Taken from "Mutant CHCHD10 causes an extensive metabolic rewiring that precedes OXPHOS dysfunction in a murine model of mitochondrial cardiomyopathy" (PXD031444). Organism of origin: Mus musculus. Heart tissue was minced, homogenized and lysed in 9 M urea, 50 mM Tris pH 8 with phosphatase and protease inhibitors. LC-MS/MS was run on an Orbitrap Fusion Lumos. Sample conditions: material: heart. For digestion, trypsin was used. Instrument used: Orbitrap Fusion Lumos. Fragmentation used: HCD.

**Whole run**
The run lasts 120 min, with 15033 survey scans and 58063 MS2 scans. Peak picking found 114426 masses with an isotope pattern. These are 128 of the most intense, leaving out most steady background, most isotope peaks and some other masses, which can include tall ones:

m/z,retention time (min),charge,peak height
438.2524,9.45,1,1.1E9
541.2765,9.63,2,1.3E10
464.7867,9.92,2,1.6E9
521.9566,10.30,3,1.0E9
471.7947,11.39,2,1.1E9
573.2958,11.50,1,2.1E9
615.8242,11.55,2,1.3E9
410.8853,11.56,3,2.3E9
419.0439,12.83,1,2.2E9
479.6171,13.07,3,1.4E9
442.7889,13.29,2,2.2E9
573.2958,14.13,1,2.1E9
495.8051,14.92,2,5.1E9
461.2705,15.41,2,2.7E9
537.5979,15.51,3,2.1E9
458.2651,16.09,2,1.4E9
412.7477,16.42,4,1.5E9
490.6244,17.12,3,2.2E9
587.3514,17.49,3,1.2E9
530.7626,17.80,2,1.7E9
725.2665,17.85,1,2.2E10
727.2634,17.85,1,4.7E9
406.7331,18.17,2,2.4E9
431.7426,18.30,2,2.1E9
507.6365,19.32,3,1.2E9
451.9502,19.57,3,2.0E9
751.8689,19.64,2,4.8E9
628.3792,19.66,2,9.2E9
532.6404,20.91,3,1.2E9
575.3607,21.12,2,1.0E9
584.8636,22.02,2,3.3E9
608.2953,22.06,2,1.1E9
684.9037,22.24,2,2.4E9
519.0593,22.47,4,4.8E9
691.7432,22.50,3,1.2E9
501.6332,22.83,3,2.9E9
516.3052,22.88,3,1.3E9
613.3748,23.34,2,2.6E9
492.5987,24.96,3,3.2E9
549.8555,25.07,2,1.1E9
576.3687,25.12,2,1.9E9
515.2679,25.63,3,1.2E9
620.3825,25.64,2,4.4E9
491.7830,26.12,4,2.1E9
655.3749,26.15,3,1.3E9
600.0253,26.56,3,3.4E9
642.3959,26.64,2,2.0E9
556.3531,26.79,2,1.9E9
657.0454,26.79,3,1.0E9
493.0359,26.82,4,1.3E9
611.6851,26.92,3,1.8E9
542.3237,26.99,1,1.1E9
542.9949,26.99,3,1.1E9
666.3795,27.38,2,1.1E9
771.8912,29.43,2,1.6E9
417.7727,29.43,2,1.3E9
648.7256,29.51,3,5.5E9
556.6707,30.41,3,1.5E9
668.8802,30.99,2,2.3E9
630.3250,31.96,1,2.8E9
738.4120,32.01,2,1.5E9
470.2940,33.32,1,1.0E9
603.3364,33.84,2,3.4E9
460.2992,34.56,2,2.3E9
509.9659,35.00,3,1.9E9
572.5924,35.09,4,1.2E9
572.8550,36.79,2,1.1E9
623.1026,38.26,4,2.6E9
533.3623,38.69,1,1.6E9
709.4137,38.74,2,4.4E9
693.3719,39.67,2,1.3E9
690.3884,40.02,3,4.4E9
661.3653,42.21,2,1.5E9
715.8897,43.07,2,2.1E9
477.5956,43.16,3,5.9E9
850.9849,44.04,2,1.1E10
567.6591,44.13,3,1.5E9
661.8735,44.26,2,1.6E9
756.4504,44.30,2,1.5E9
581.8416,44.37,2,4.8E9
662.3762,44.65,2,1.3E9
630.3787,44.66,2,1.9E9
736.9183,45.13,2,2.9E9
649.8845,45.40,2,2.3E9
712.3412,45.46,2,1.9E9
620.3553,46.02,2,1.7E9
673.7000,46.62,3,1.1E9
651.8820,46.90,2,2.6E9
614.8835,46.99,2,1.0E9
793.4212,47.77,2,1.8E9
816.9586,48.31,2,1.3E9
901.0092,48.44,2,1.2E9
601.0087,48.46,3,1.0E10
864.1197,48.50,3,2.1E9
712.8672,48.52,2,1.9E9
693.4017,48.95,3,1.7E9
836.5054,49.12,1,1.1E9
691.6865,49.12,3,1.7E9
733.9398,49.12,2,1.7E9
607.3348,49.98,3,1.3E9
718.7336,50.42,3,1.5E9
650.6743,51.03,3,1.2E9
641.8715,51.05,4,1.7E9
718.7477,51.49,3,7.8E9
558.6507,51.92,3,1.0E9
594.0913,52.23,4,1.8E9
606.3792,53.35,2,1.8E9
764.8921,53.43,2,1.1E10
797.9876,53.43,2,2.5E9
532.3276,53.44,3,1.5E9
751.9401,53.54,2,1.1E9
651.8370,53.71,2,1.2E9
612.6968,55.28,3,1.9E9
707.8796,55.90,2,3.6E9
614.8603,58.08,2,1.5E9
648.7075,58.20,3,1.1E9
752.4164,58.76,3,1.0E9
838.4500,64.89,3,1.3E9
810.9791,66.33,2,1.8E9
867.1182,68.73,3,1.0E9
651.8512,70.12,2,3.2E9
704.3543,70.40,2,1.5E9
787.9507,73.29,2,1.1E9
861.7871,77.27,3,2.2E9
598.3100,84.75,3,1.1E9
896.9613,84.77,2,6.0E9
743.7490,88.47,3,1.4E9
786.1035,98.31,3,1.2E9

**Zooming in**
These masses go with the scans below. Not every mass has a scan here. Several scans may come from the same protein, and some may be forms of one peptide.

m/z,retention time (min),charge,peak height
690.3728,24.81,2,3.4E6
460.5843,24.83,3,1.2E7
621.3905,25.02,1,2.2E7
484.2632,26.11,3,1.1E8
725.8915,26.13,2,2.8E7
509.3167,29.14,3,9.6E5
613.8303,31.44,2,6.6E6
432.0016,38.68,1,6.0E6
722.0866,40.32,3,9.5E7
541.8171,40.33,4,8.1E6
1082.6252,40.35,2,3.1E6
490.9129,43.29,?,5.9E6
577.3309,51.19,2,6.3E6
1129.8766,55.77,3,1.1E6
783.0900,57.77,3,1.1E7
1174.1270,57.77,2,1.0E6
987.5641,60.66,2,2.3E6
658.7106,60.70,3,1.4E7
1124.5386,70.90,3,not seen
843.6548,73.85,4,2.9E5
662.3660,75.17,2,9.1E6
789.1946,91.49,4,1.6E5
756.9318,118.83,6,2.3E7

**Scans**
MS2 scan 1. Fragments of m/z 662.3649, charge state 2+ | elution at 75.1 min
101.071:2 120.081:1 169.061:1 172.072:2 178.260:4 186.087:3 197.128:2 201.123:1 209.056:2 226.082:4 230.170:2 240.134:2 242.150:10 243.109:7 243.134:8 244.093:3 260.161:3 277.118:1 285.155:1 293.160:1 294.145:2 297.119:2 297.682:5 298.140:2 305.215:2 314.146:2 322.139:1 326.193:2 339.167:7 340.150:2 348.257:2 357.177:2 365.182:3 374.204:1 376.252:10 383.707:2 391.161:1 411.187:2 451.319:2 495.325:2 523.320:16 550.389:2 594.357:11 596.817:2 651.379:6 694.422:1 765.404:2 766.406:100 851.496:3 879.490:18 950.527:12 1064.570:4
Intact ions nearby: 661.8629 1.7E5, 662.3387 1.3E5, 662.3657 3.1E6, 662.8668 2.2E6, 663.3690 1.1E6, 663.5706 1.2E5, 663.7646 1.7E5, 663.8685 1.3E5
Peptide call: [TMTpro]-AFAGDIANQL (high, 99%)
From: Medium-chain specific acyl-CoA dehydrogenase, mitochondrial (Acadm, P45952)
Fragment matches: b5 766.406 | b6 879.490 | b2 523.320 | b7 950.527 | b3 594.357 | y2-H2O 242.150 | b1 376.252 | y2-NH3 243.134 | internal-NQ 243.109 | b4 651.379 | b8 1064.570 | a6 851.496 | internal-AGD 244.093 | internal-AN 186.087 | y2 260.161 | y3-NH3 357.177 | tag ion 305.215 | immonium Q 101.071 | a1 348.257 | internal-ANQ 314.146 | a2 495.325 | internal-FAGD 391.161 | y3 374.204 | immonium F 120.081

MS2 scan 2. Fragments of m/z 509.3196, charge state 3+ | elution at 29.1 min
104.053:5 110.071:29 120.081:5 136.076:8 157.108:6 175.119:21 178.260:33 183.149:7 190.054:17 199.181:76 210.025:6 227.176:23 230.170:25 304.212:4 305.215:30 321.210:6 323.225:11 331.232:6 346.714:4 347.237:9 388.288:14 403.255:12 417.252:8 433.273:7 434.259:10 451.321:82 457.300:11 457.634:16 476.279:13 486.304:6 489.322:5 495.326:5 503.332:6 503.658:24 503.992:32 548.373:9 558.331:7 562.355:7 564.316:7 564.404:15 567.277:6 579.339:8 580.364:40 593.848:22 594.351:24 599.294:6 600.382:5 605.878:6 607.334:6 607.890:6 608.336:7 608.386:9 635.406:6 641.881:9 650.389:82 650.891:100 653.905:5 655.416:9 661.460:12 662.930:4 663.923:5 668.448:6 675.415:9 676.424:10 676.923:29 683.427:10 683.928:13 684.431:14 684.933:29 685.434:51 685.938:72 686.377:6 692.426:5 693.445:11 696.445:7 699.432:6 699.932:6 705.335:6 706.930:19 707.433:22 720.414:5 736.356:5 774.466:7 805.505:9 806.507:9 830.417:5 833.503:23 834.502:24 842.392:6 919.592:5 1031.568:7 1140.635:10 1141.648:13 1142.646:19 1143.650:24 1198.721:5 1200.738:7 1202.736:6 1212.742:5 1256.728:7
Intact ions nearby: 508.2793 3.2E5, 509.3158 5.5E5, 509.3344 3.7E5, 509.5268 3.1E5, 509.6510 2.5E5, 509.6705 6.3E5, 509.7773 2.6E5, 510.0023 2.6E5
Peptide call: LIIAREHIEK[TMTpro] (high, 99%)
From: Medium-chain specific acyl-CoA dehydrogenase, mitochondrial (Acadm, P45952)
Fragment matches: y8++ iso1 650.891 | y8++ 650.389 | y1 451.321 | a2 199.181 | y2 580.364 | tag ion 305.215 | immonium H 110.071 | y7++ iso1 594.351 | b7 iso1 834.502 | b7 833.503 | b2 227.176 | y7++ 593.848 | y9++ iso1 707.433 | y9++ 706.930 | y3 693.445 | y3-NH3 676.424 | a7 iso1 806.507 | y8-NH3++ 641.881 | a7 805.505 | b7++ 417.252 | y6++ 558.331 | y2-H2O 562.355 | b6 696.445 | a6 668.448

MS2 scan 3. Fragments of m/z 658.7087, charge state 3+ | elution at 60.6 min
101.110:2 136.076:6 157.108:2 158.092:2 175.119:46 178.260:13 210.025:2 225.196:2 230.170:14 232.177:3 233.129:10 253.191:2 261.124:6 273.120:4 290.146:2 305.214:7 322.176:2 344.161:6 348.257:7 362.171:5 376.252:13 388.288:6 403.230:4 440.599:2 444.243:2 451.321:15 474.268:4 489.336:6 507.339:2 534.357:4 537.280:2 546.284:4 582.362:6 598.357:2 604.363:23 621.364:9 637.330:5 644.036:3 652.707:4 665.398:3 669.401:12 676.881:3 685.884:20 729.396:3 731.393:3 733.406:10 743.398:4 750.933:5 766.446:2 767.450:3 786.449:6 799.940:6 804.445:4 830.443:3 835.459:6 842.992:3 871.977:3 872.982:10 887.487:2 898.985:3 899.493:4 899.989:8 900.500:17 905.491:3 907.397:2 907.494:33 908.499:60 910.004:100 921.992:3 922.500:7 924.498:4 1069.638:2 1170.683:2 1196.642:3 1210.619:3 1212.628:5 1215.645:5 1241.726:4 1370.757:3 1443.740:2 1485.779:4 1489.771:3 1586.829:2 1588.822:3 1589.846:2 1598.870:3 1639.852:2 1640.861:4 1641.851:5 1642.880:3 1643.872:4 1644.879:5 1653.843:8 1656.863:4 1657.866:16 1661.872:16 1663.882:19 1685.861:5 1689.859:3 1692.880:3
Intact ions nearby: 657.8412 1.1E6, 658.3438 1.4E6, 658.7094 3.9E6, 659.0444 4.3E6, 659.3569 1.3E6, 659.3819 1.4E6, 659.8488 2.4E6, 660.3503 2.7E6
Peptide call: [TMTpro]-ALDEATK[TMTpro]YALDR (high, 99%)
From: Medium-chain specific acyl-CoA dehydrogenase, mitochondrial (Acadm, P45952)
Fragment matches: y1 175.119 | b3 604.363 | y9++ 685.884 | b11++ 900.500 | b1 376.252 | b7++ 669.401 | b4 733.406 | y8++ 621.364 | a1 348.257 | tag ion 305.214 | b9++ 786.449 | immonium Y 136.076 | b2 489.336 | y11++ 799.940 | y5 637.330 | b8++ 750.933 | y3 403.230 | y10 1485.779 | b5 804.445 | y10++ 743.398 | y2-NH3 273.120 | y4 474.268 | p-H2O+++ 652.707 | y8 1241.726 | y9 1370.757 | y11 1598.870 | y9-H2O++ 676.881 | b10++ 842.992 | b6 905.491 | y1-NH3 158.092 | y2 290.146 | y7 1170.683 | b6-H2O 887.487 | y1-H2O 157.108 | y6 1069.638

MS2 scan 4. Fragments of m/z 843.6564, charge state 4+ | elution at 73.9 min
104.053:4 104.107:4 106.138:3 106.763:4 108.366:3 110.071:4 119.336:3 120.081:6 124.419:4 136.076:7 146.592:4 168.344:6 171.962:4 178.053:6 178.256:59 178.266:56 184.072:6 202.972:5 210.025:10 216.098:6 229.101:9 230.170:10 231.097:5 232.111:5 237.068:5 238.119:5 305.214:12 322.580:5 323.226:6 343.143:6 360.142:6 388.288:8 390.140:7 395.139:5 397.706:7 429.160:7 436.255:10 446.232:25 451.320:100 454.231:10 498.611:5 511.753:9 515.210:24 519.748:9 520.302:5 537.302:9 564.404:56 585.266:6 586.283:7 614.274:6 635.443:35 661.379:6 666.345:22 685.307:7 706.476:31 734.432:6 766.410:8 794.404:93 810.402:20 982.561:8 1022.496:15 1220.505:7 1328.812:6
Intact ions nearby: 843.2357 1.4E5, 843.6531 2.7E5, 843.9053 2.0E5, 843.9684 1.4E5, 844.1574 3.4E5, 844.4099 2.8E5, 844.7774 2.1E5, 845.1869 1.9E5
Peptide call: [TMTpro]-MTEQPMM[Oxidation]C[Carbamidomethyl]AYC[Carbamidomethyl]VTEPSAGSDVAAIK[TMTpro] (fairly high, 90%)
From: Medium-chain specific acyl-CoA dehydrogenase, mitochondrial (Acadm, P45952)
Fragment matches: y1 451.320 | b4 794.404 | y2 564.404 | y3 635.443 | y4 706.476 | internal-PSAGSD 515.210 | b3 666.345 | b6 1022.496 | tag ion 305.214 | b1 436.255 | b2 537.302 | internal-PM 229.101 | a4 766.410 | immonium Y 136.076 | internal-SAG 216.098 | internal-TE 231.097 | internal-C[Carbamidomethyl]AY 395.139 | immonium M 104.053

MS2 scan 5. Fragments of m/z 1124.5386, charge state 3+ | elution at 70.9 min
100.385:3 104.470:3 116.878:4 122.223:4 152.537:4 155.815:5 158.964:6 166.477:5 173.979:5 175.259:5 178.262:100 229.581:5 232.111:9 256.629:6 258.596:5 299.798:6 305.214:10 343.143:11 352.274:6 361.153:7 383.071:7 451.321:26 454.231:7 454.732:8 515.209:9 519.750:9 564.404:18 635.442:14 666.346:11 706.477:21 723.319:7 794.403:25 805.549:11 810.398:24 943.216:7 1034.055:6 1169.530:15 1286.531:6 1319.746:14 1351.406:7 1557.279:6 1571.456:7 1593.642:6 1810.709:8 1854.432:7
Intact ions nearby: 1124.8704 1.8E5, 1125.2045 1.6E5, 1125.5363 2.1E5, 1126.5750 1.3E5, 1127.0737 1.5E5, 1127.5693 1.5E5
Same neutral mass as scan 4, in a different charge state, but 3 min earlier. A modification may sit on another residue here, which would move the fragments between the two sites. The peaks in common include that scan's b3, b4, y1, y2, y3 and y4.
Peptide call: [TMTpro]-MTEQPM[Oxidation]MC[Carbamidomethyl]AYC[Carbamidomethyl]VTEPSAGSDVAAIK[TMTpro] (low, 60%) / [TMTpro]-M[Oxidation]TEQPMMC[Carbamidomethyl]AYC[Carbamidomethyl]VTEPSAGSDVAAIK[TMTpro] (very low, 20%) / [TMTpro]-MTEQPMM[Oxidation]C[Carbamidomethyl]AYC[Carbamidomethyl]VTEPSAGSDVAAIK[TMTpro] (very low, 10%)
From: Medium-chain specific acyl-CoA dehydrogenase, mitochondrial (Acadm, P45952)
Fragment matches, assuming the first: y1 451.321 | b4 794.403 | y4 706.477 | y2 564.404 | b7 1169.530 | y3 635.442 | y11 1319.746 | y5 805.549 | b3 666.346 | internal-C[Carbamidomethyl]VT-H2O 343.143 | tag ion 305.214 | internal-PSAGSD 515.209 | internal-C[Carbamidomethyl]VT 361.153

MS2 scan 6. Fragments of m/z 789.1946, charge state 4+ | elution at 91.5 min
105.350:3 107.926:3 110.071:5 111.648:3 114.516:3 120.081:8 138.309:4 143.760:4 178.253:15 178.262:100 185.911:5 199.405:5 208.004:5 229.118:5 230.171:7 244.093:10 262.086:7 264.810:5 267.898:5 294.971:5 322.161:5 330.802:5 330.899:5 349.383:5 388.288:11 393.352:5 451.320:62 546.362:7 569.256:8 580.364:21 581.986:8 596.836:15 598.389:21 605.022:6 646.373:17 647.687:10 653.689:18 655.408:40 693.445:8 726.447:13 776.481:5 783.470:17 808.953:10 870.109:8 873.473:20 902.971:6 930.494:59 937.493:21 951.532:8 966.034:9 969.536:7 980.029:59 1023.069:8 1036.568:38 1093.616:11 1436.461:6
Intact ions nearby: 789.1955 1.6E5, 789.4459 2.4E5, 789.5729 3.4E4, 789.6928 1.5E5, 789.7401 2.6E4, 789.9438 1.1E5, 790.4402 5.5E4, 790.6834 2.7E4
Peptide call: [TMTpro]-GIAFEDVRVPK[Succinyl]ENVLIGEGAGFK[TMTpro] (fairly high, 85%) / other (very low, 15%)
From: Medium-chain specific acyl-CoA dehydrogenase, mitochondrial (Acadm, P45952)
Fragment matches: y1 451.320 | b14++ 980.029 | b13++ 930.494 | y3 655.408 | b7 1036.568 | b6 937.493 | y2 598.389 | b12++ 873.473 | b14+++ 653.689 | y5 783.470 | b9++ 646.373 | b8++ 596.836 | y4 726.447 | internal-EN 244.093 | b11++ 808.953 | internal-PK[Succinyl]EN 569.256 | immonium F 120.081 | y7-H2O 951.532 | b3 546.362 | y7 969.536

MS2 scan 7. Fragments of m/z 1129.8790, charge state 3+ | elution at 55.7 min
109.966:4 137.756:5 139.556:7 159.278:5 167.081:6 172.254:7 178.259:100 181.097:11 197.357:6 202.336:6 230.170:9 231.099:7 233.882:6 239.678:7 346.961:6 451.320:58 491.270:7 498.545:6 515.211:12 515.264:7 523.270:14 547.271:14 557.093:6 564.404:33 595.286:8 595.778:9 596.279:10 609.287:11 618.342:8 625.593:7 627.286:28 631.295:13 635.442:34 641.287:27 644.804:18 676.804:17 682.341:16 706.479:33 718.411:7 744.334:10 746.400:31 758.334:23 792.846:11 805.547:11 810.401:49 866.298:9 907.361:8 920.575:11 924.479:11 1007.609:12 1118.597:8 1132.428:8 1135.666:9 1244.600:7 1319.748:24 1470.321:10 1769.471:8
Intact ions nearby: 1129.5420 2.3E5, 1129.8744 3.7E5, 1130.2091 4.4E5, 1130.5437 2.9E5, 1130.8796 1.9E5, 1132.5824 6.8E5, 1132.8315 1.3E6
Peptide call: [TMTpro]-M[Oxidation]TEQPMM[Oxidation]C[Carbamidomethyl]AYC[Carbamidomethyl]VTEPSAGSDVAAIK[TMTpro] (low, 45%) / [TMTpro]-M[Oxidation]TEQPM[Oxidation]MC[Carbamidomethyl]AYC[Carbamidomethyl]VTEPSAGSDVAAIK[TMTpro] (low, 45%)
From: Medium-chain specific acyl-CoA dehydrogenase, mitochondrial (Acadm, P45952)
Fragment matches, assuming the first: y1 451.320 | b4 810.401 | y3 635.442 | y2 564.404 | y4 706.479 | b4-CH4SO 746.400 | y11 1319.748 | b3 682.341 | y7 1007.609 | internal-PSAGSD 515.211 | y5 805.547 | y6 920.575 | y9 1135.666 | b3-CH4SO 618.342

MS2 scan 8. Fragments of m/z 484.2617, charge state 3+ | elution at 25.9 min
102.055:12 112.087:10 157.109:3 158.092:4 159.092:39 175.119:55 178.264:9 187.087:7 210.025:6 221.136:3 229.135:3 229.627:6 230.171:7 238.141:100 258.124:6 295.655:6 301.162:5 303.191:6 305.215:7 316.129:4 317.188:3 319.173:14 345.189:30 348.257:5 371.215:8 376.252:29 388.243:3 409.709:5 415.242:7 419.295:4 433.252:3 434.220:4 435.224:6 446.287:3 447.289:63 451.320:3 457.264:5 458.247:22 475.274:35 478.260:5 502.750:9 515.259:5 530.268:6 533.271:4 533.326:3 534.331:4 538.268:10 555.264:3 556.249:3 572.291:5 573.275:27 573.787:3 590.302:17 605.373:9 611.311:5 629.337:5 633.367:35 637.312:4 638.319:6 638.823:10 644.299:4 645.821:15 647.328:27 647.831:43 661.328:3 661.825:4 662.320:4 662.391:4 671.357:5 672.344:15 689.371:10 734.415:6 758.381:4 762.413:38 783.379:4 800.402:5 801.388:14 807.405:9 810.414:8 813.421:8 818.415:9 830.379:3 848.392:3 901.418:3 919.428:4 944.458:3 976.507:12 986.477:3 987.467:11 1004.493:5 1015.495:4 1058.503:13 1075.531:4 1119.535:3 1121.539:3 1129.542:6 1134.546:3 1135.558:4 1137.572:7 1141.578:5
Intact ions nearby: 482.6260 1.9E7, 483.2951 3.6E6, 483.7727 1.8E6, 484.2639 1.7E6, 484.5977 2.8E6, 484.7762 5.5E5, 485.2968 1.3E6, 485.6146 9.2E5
Peptide call: [TMTpro]-AAWEVDSGRR (high, 99%)
From: Medium-chain specific acyl-CoA dehydrogenase, mitochondrial (Acadm, P45952)
Fragment matches: y4++ 238.141 | b2 447.289 | y1 175.119 | immonium W 159.092 | b4 762.413 | y4 475.274 | b3 633.367 | y6++ 345.189 | b1 376.252 | y5-NH3 573.275 | y4-NH3 458.247 | y5 590.302 | y6-NH3 672.344 | y7-NH3 801.388 | y9-NH3 1058.503 | immonium E 102.055 | b6 976.507 | y8-NH3 987.467 | y9++ 538.268 | y6 689.371 | immonium R-NH3 112.087 | y8++ 502.750 | a3 605.373 | y7 818.415 | y3-NH3 371.215 | tag ion 305.215 | y4-NH3++ 229.627 | y5++ 295.655 | internal-AW 258.124 | a4 734.415 | y8 1004.493 | y5-H2O 572.291 | p-H2O+++ 478.260 | y4-H2O 457.264 | y7-H2O 800.402 | y7++ 409.709 | a1 348.257 | internal-SGR 301.162 | y6-H2O 671.357 | y9 1075.531 | internal-WE 316.129 | a2 419.295 | y1-NH3 158.092 | y4-H2O++ 229.135 | y8-H2O 986.477 | y1-H2O 157.109 | y3 388.243

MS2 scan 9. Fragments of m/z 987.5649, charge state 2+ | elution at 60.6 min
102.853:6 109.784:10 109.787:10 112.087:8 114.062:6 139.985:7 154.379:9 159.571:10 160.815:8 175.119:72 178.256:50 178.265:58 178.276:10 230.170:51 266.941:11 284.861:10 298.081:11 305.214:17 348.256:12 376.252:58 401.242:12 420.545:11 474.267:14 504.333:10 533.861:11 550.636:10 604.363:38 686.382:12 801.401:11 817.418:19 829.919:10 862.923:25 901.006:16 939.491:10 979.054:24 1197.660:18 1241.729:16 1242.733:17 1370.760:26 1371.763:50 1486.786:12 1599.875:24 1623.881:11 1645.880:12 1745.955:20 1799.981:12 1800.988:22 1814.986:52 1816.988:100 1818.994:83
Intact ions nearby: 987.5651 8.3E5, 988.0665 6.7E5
Same neutral mass as scan 3, at another charge and at about the same time. The peaks in common include that scan's b1, b3, y1, y4 and y9.
Peptide call: [TMTpro]-ALDEATK[TMTpro]YALDR (fairly high, 90%)
From: Medium-chain specific acyl-CoA dehydrogenase, mitochondrial (Acadm, P45952)
Fragment matches: y1 175.119 | b1 376.252 | b3 604.363 | y9 1370.760 | p-NH3++ 979.054 | tag ion 305.214 | y4 474.267 | a1 348.256 | immonium R-NH3 112.087

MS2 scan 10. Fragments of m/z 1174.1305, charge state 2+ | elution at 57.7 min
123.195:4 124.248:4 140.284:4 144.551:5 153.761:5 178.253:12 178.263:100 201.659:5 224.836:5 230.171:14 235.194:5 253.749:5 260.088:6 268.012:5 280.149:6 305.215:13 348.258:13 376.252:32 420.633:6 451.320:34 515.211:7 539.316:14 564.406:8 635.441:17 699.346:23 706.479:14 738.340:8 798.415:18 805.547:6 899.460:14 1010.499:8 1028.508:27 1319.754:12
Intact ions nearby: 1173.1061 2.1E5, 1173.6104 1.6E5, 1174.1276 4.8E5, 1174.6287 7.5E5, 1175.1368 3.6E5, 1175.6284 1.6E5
Compared with scan 4, this peptide measures about 1024.35 Da lighter. The peaks in common include scan 4's y1, y2, y3 and y4.
Peptide call: [TMTpro]-AYC[Carbamidomethyl]VTEPSAGSDVAAIK[TMTpro] (high, 99%)
From: Medium-chain specific acyl-CoA dehydrogenase, mitochondrial (Acadm, P45952)
Fragment matches: y1 451.320 | b1 376.252 | b6 1028.508 | b3 699.346 | b4 798.415 | y3 635.441 | y4 706.479 | b5 899.460 | b2 539.316 | a1 348.258 | tag ion 305.215 | y11 1319.754 | y2 564.406 | b6-H2O 1010.499 | internal-PSAGSD 515.211 | y5 805.547 | internal-GSD 260.088

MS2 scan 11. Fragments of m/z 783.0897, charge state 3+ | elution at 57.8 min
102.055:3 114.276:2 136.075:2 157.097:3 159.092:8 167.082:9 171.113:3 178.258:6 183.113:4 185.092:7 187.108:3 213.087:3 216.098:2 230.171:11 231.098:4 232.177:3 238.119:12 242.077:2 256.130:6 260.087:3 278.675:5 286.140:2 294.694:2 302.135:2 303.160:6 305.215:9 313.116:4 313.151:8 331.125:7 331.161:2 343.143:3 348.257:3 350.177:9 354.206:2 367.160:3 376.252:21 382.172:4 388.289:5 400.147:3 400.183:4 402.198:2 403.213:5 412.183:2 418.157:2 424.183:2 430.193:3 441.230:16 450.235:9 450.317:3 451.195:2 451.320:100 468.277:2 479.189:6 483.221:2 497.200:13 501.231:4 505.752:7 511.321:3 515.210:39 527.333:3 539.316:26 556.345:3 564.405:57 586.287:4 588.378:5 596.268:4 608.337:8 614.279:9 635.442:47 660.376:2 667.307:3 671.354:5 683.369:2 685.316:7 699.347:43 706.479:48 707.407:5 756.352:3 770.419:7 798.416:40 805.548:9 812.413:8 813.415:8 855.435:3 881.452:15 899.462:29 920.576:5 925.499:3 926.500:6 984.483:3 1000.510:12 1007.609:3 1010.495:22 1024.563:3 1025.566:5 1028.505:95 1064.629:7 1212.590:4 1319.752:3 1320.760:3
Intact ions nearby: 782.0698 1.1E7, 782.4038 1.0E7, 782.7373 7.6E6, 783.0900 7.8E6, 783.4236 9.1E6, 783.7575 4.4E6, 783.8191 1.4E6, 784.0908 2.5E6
Same neutral mass as scan 10, at another charge and at about the same time. The peaks in common include that scan's b5, b6, y1, y2, y3, y4, y5 and y11.
Peptide call: [TMTpro]-AYC[Carbamidomethyl]VTEPSAGSDVAAIK[TMTpro] (high, 99%)
From: Medium-chain specific acyl-CoA dehydrogenase, mitochondrial (Acadm, P45952)
Fragment matches: y1 451.320 | b6 1028.505 | y2 564.405 | y4 706.479 | y3 635.442 | b3 699.347 | b4 798.416 | internal-PSAGSD 515.210 | b5 899.462 | b2 539.316 | b6-H2O 1010.495 | b1 376.252 | b5-H2O 881.452 | a6 1000.510 | internal-PSA-H2O 238.119 | tag ion 305.215 | internal-PS-H2O 167.082 | y5 805.548 | internal-PSAG 313.151 | internal-AGSD 331.125 | internal-PS 185.092 | a4 770.419 | y8 1064.629 | internal-PSA 256.130 | a3 671.354 | y6 920.576 | internal-PSAGS 400.183 | b8 1212.590 | internal-TE 231.098 | internal-GSD 260.087 | a1 348.257 | y11 iso1 1320.760 | internal-PS-CO 157.097 | internal-TE-H2O 213.087 | y7 1007.609 | immonium E 102.055 | a2 511.321 | internal-VA 171.113 | y11 1319.752 | internal-GSD-H2O 242.077 | immonium Y 136.075 | internal-DVA 286.140 | internal-SAG 216.098 | y11++ 660.376 | internal-SDV 302.135

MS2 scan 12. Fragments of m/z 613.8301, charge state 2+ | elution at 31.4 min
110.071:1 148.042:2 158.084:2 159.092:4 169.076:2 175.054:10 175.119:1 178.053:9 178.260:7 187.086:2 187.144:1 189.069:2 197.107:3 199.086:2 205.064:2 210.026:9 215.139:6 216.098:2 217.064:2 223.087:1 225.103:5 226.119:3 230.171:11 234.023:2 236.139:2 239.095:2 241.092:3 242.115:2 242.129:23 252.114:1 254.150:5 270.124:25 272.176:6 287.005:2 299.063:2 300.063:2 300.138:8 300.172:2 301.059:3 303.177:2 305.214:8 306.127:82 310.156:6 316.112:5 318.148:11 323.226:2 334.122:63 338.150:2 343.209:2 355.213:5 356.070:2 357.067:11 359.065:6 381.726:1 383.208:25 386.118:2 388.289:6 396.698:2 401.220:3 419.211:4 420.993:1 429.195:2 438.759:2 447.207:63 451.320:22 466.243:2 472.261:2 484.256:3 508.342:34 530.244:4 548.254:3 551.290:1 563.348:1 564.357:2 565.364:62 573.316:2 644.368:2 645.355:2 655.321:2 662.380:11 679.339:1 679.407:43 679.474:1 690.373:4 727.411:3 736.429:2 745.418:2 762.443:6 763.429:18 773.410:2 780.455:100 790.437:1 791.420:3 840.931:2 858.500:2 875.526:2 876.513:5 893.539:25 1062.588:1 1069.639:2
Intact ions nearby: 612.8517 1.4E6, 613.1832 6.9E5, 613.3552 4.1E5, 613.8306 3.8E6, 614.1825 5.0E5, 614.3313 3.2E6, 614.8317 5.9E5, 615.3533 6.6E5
Peptide call: M[Oxidation]WITNGGK[TMTpro] (fairly high, 95%)
From: Medium-chain specific acyl-CoA dehydrogenase, mitochondrial (Acadm, P45952)
Fragment matches: y5 780.455 | a2 306.127 | b3 447.207 | b2 334.122 | y3 565.364 | y4 679.407 | y2 508.342 | y6 893.539 | b3-CH4SO 383.208 | b2-CH4SO 270.124 | y1 451.320 | y5-NH3 763.429 | y4-NH3 662.380 | tag ion 305.214 | y5-H2O 762.443 | internal-WI-CO 272.176 | internal-IT 215.139 | y6-NH3 876.513 | b2-H2O 316.112 | b4-H2O 530.244 | immonium W 159.092 | a3 419.211 | b4-CH4SO 484.256 | b4 548.254 | internal-WIT 401.220 | y6-H2O 875.526 | internal-WI 300.172 | internal-TN 216.098 | y6-NH3++ 438.759 | b6-CH4SO 655.321 | b3-H2O 429.195 | y7-NH3 1062.588 | internal-IT-CO 187.144 | y5-H2O++ 381.726

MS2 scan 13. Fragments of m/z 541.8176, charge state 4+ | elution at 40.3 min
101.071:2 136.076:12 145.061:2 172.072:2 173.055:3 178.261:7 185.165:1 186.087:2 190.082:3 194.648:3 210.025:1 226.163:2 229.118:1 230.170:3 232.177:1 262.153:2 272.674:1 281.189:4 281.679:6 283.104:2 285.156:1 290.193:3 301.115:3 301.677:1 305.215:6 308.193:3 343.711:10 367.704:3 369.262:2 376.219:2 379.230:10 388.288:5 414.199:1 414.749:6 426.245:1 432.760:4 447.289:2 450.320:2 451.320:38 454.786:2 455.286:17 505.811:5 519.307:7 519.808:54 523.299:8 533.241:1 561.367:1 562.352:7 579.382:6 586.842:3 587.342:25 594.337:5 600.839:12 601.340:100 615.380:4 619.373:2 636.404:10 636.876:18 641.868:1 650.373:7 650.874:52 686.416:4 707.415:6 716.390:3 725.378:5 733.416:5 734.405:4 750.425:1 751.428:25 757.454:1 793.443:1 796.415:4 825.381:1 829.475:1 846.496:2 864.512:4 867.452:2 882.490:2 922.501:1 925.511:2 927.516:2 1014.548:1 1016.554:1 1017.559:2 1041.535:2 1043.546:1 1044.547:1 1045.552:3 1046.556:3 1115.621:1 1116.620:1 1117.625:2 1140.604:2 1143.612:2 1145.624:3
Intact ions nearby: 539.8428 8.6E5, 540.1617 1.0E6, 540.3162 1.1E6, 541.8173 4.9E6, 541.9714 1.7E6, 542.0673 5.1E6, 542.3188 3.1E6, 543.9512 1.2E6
Peptide call: [TMTpro]-K[TMTpro]GDEYVIN[Deamidated]GQK[TMTpro] (high, 99%)
From: Medium-chain specific acyl-CoA dehydrogenase, mitochondrial (Acadm, P45952)
Fragment matches: b5++ 601.340 | b4++ 519.808 | b6++ 650.874 | y1 451.320 | y4 751.428 | b3++ 455.286 | immonium Y 136.076 | y3 636.404 | y2-NH3 562.352 | y2-NH3++ 281.679 | tag ion 305.215 | y2 579.382 | b7++ 707.415 | y4-H2O 733.416 | y5++ 432.760 | y5 864.512 | y4-NH3 734.405 | y2++ 290.193 | y4-NH3++ 367.704 | internal-GD 173.055 | internal-N[Deamidated]GQ 301.115 | y3-NH3 619.373 | internal-GD-CO 145.061 | immonium Q 101.071 | y4++ 376.219 | b1++ 369.262 | y1++ 226.163 | internal-GQ 186.087 | internal-IN[Deamidated] 229.118 | b9++ 793.443 | y2-H2O 561.367 | b6-H2O++ 641.868 | internal-IN[Deamidated]GQ 414.199

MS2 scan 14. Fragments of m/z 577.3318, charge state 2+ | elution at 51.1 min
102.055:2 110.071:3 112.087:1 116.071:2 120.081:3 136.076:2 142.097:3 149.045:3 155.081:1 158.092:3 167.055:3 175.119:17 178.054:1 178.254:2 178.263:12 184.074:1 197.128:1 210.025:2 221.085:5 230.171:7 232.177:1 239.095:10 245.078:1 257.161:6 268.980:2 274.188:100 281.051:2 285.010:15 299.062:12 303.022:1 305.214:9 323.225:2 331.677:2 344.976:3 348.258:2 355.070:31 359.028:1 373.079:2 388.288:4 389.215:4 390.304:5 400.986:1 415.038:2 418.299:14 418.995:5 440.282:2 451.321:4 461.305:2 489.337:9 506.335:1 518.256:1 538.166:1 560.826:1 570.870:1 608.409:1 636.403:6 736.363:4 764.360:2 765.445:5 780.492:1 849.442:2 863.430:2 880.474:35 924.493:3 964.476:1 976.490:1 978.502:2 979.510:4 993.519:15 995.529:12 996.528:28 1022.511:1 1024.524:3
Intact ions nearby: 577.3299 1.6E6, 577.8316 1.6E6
Peptide call: [TMTpro]-IAFEDVR (high, 99%)
From: Medium-chain specific acyl-CoA dehydrogenase, mitochondrial (Acadm, P45952)
Fragment matches: y2 274.188 | b5 880.474 | y1 175.119 | b1 418.299 | tag ion 305.214 | b2 489.337 | b3 636.403 | y2-NH3 257.161 | a1 390.304 | b4 765.445 | y3 389.215 | y6 736.363 | y1-NH3 158.092 | immonium F 120.081 | immonium E 102.055 | a3 608.409 | internal-ED 245.078 | y4 518.256 | immonium R-NH3 112.087

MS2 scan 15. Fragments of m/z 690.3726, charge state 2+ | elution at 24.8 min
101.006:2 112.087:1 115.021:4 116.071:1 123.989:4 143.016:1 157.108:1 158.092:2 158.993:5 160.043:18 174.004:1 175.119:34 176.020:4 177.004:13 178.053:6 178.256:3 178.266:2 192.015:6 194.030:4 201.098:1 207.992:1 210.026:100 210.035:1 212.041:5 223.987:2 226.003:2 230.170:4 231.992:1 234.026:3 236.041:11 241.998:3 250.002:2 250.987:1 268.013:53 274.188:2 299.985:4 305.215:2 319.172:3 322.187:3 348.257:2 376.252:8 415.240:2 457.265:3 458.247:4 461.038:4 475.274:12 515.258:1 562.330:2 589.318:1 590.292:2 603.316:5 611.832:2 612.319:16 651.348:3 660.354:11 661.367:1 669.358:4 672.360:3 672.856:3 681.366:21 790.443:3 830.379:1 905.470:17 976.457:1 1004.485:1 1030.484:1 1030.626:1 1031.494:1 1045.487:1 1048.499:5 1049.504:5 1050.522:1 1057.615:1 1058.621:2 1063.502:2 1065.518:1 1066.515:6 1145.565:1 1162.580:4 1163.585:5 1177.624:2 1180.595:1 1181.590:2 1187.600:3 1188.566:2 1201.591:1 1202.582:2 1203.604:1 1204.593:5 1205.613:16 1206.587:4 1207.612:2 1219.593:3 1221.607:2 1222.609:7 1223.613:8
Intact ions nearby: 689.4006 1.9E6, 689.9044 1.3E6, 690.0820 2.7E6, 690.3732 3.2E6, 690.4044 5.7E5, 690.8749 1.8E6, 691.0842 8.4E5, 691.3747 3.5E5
Compared with scan 8, the neutral mass is about 71.03 Da lighter. Shared peaks include scan 8's b1, y1, y4 and y8. Shifted by that mass: scan 8's b3 to 562.330 (b2 here), b6 to 905.470 (b5 here).
Peptide call: [TMTpro]-AWEVDSGRR (high, 98%)
From: Medium-chain specific acyl-CoA dehydrogenase, mitochondrial (Acadm, P45952)
Fragment matches: y1 175.119 | p-H2O++ 681.366 | b5 905.470 | b8 1205.613 | y4 475.274 | b1 376.252 | b8++ 603.316 | y4-NH3 458.247 | b4 790.443 | y4-H2O 457.265 | tag ion 305.215 | b2 562.330 | a8 1177.624 | y1-NH3 158.092 | a1 348.257 | y1-H2O 157.108 | y8 1004.485 | immonium R-NH3 112.087

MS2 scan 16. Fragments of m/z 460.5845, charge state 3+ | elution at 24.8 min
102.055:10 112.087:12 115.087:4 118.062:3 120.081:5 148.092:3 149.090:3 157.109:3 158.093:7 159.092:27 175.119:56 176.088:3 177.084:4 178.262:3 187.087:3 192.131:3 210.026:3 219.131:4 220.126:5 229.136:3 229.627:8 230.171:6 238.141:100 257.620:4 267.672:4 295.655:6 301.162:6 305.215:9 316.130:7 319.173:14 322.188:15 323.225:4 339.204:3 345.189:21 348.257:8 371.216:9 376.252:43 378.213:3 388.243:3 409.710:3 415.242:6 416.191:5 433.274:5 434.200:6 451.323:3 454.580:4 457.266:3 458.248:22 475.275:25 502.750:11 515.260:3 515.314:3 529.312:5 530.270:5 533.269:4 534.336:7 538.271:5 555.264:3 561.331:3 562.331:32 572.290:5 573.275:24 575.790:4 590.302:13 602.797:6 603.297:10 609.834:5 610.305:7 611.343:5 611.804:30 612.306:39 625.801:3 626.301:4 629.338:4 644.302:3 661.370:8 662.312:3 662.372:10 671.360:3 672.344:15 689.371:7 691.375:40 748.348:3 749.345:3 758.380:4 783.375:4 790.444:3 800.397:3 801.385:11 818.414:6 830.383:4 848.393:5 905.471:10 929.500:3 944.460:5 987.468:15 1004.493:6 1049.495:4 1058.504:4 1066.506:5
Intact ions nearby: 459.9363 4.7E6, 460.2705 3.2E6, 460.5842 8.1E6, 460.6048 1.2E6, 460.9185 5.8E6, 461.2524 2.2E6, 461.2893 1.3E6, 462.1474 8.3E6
The same neutral mass as scan 15, at another charge and at about the same time. The peaks in common include scan 15's b1, b2, b4, b5, y1, y4 and y8.
Peptide call: [TMTpro]-AWEVDSGRR (high, 99%)
From: Medium-chain specific acyl-CoA dehydrogenase, mitochondrial (Acadm, P45952)
Fragment matches: y4++ 238.141 | y1 175.119 | b1 376.252 | b3 691.375 | b2 562.331 | immonium W 159.092 | y4 475.275 | y5-NH3 573.275 | y4-NH3 458.248 | y6++ 345.189 | y8-NH3 987.468 | y6-NH3 672.344 | y5 590.302 | immonium R-NH3 112.087 | y8++ 502.750 | y7-NH3 801.385 | b5 905.471 | immonium E 102.055 | tag ion 305.215 | y3-NH3 371.216 | a1 348.257 | y4-NH3++ 229.627 | internal-WE 316.130 | y6 689.371 | a2 534.336 | y1-NH3 158.093 | y8 1004.493 | y5++ 295.655 | internal-SGR 301.162 | y7 818.414 | internal-DSGR 416.191 | y5-H2O 572.290 | p-H2O+++ 454.580 | y4-H2O++ 229.136 | y1-H2O 157.109 | b4 790.444 | y4-H2O 457.266 | y3 388.243 | y7-H2O 800.397 | y7++ 409.710 | y6-H2O 671.360

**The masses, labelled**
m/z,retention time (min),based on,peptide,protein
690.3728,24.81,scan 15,[TMTpro]-AWEVDSGRR,Acadm
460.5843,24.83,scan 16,[TMTpro]-AWEVDSGRR,Acadm
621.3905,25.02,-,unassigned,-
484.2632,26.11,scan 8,[TMTpro]-AAWEVDSGRR,Acadm
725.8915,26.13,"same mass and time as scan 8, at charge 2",[TMTpro]-AAWEVDSGRR,Acadm
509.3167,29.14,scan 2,LIIAREHIEK[TMTpro],Acadm
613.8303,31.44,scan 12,M[Oxidation]WITNGGK[TMTpro],Acadm
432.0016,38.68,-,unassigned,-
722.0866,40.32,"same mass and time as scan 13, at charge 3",[TMTpro]-K[TMTpro]GDEYVIN[Deamidated]GQK[TMTpro],Acadm
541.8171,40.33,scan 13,[TMTpro]-K[TMTpro]GDEYVIN[Deamidated]GQK[TMTpro],Acadm
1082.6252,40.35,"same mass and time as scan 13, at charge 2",[TMTpro]-K[TMTpro]GDEYVIN[Deamidated]GQK[TMTpro],Acadm
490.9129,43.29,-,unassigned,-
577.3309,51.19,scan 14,[TMTpro]-IAFEDVR,Acadm
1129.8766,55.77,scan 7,[TMTpro]-M[Oxidation]TEQPMM[Oxidation]C[Carbamidomethyl]AYC[Carbamidomethyl]VTEPSAGSDVAAIK[TMTpro] (site uncertain),Acadm
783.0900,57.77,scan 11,[TMTpro]-AYC[Carbamidomethyl]VTEPSAGSDVAAIK[TMTpro],Acadm
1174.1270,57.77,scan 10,[TMTpro]-AYC[Carbamidomethyl]VTEPSAGSDVAAIK[TMTpro],Acadm
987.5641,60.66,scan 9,[TMTpro]-ALDEATK[TMTpro]YALDR,Acadm
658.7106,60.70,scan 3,[TMTpro]-ALDEATK[TMTpro]YALDR,Acadm
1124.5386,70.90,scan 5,[TMTpro]-MTEQPM[Oxidation]MC[Carbamidomethyl]AYC[Carbamidomethyl]VTEPSAGSDVAAIK[TMTpro] (site uncertain),Acadm
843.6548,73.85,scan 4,[TMTpro]-MTEQPMM[Oxidation]C[Carbamidomethyl]AYC[Carbamidomethyl]VTEPSAGSDVAAIK[TMTpro],Acadm
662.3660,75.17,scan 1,[TMTpro]-AFAGDIANQL,Acadm
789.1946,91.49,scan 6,[TMTpro]-GIAFEDVRVPK[Succinyl]ENVLIGEGAGFK[TMTpro],Acadm
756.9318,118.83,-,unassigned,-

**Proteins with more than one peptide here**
- Scans 1, 2, 3, 4, 5, 6, 7, 8, 9, 10, 11, 12, 13, 14, 15 and 16: 11 peptides of Medium-chain specific acyl-CoA dehydrogenase, mitochondrial (Acadm, P45952). These scans cover residues 149-173, 179-197, 249-271, 295-306, 340-349, 359-368 and 409-418 of its 421 residues.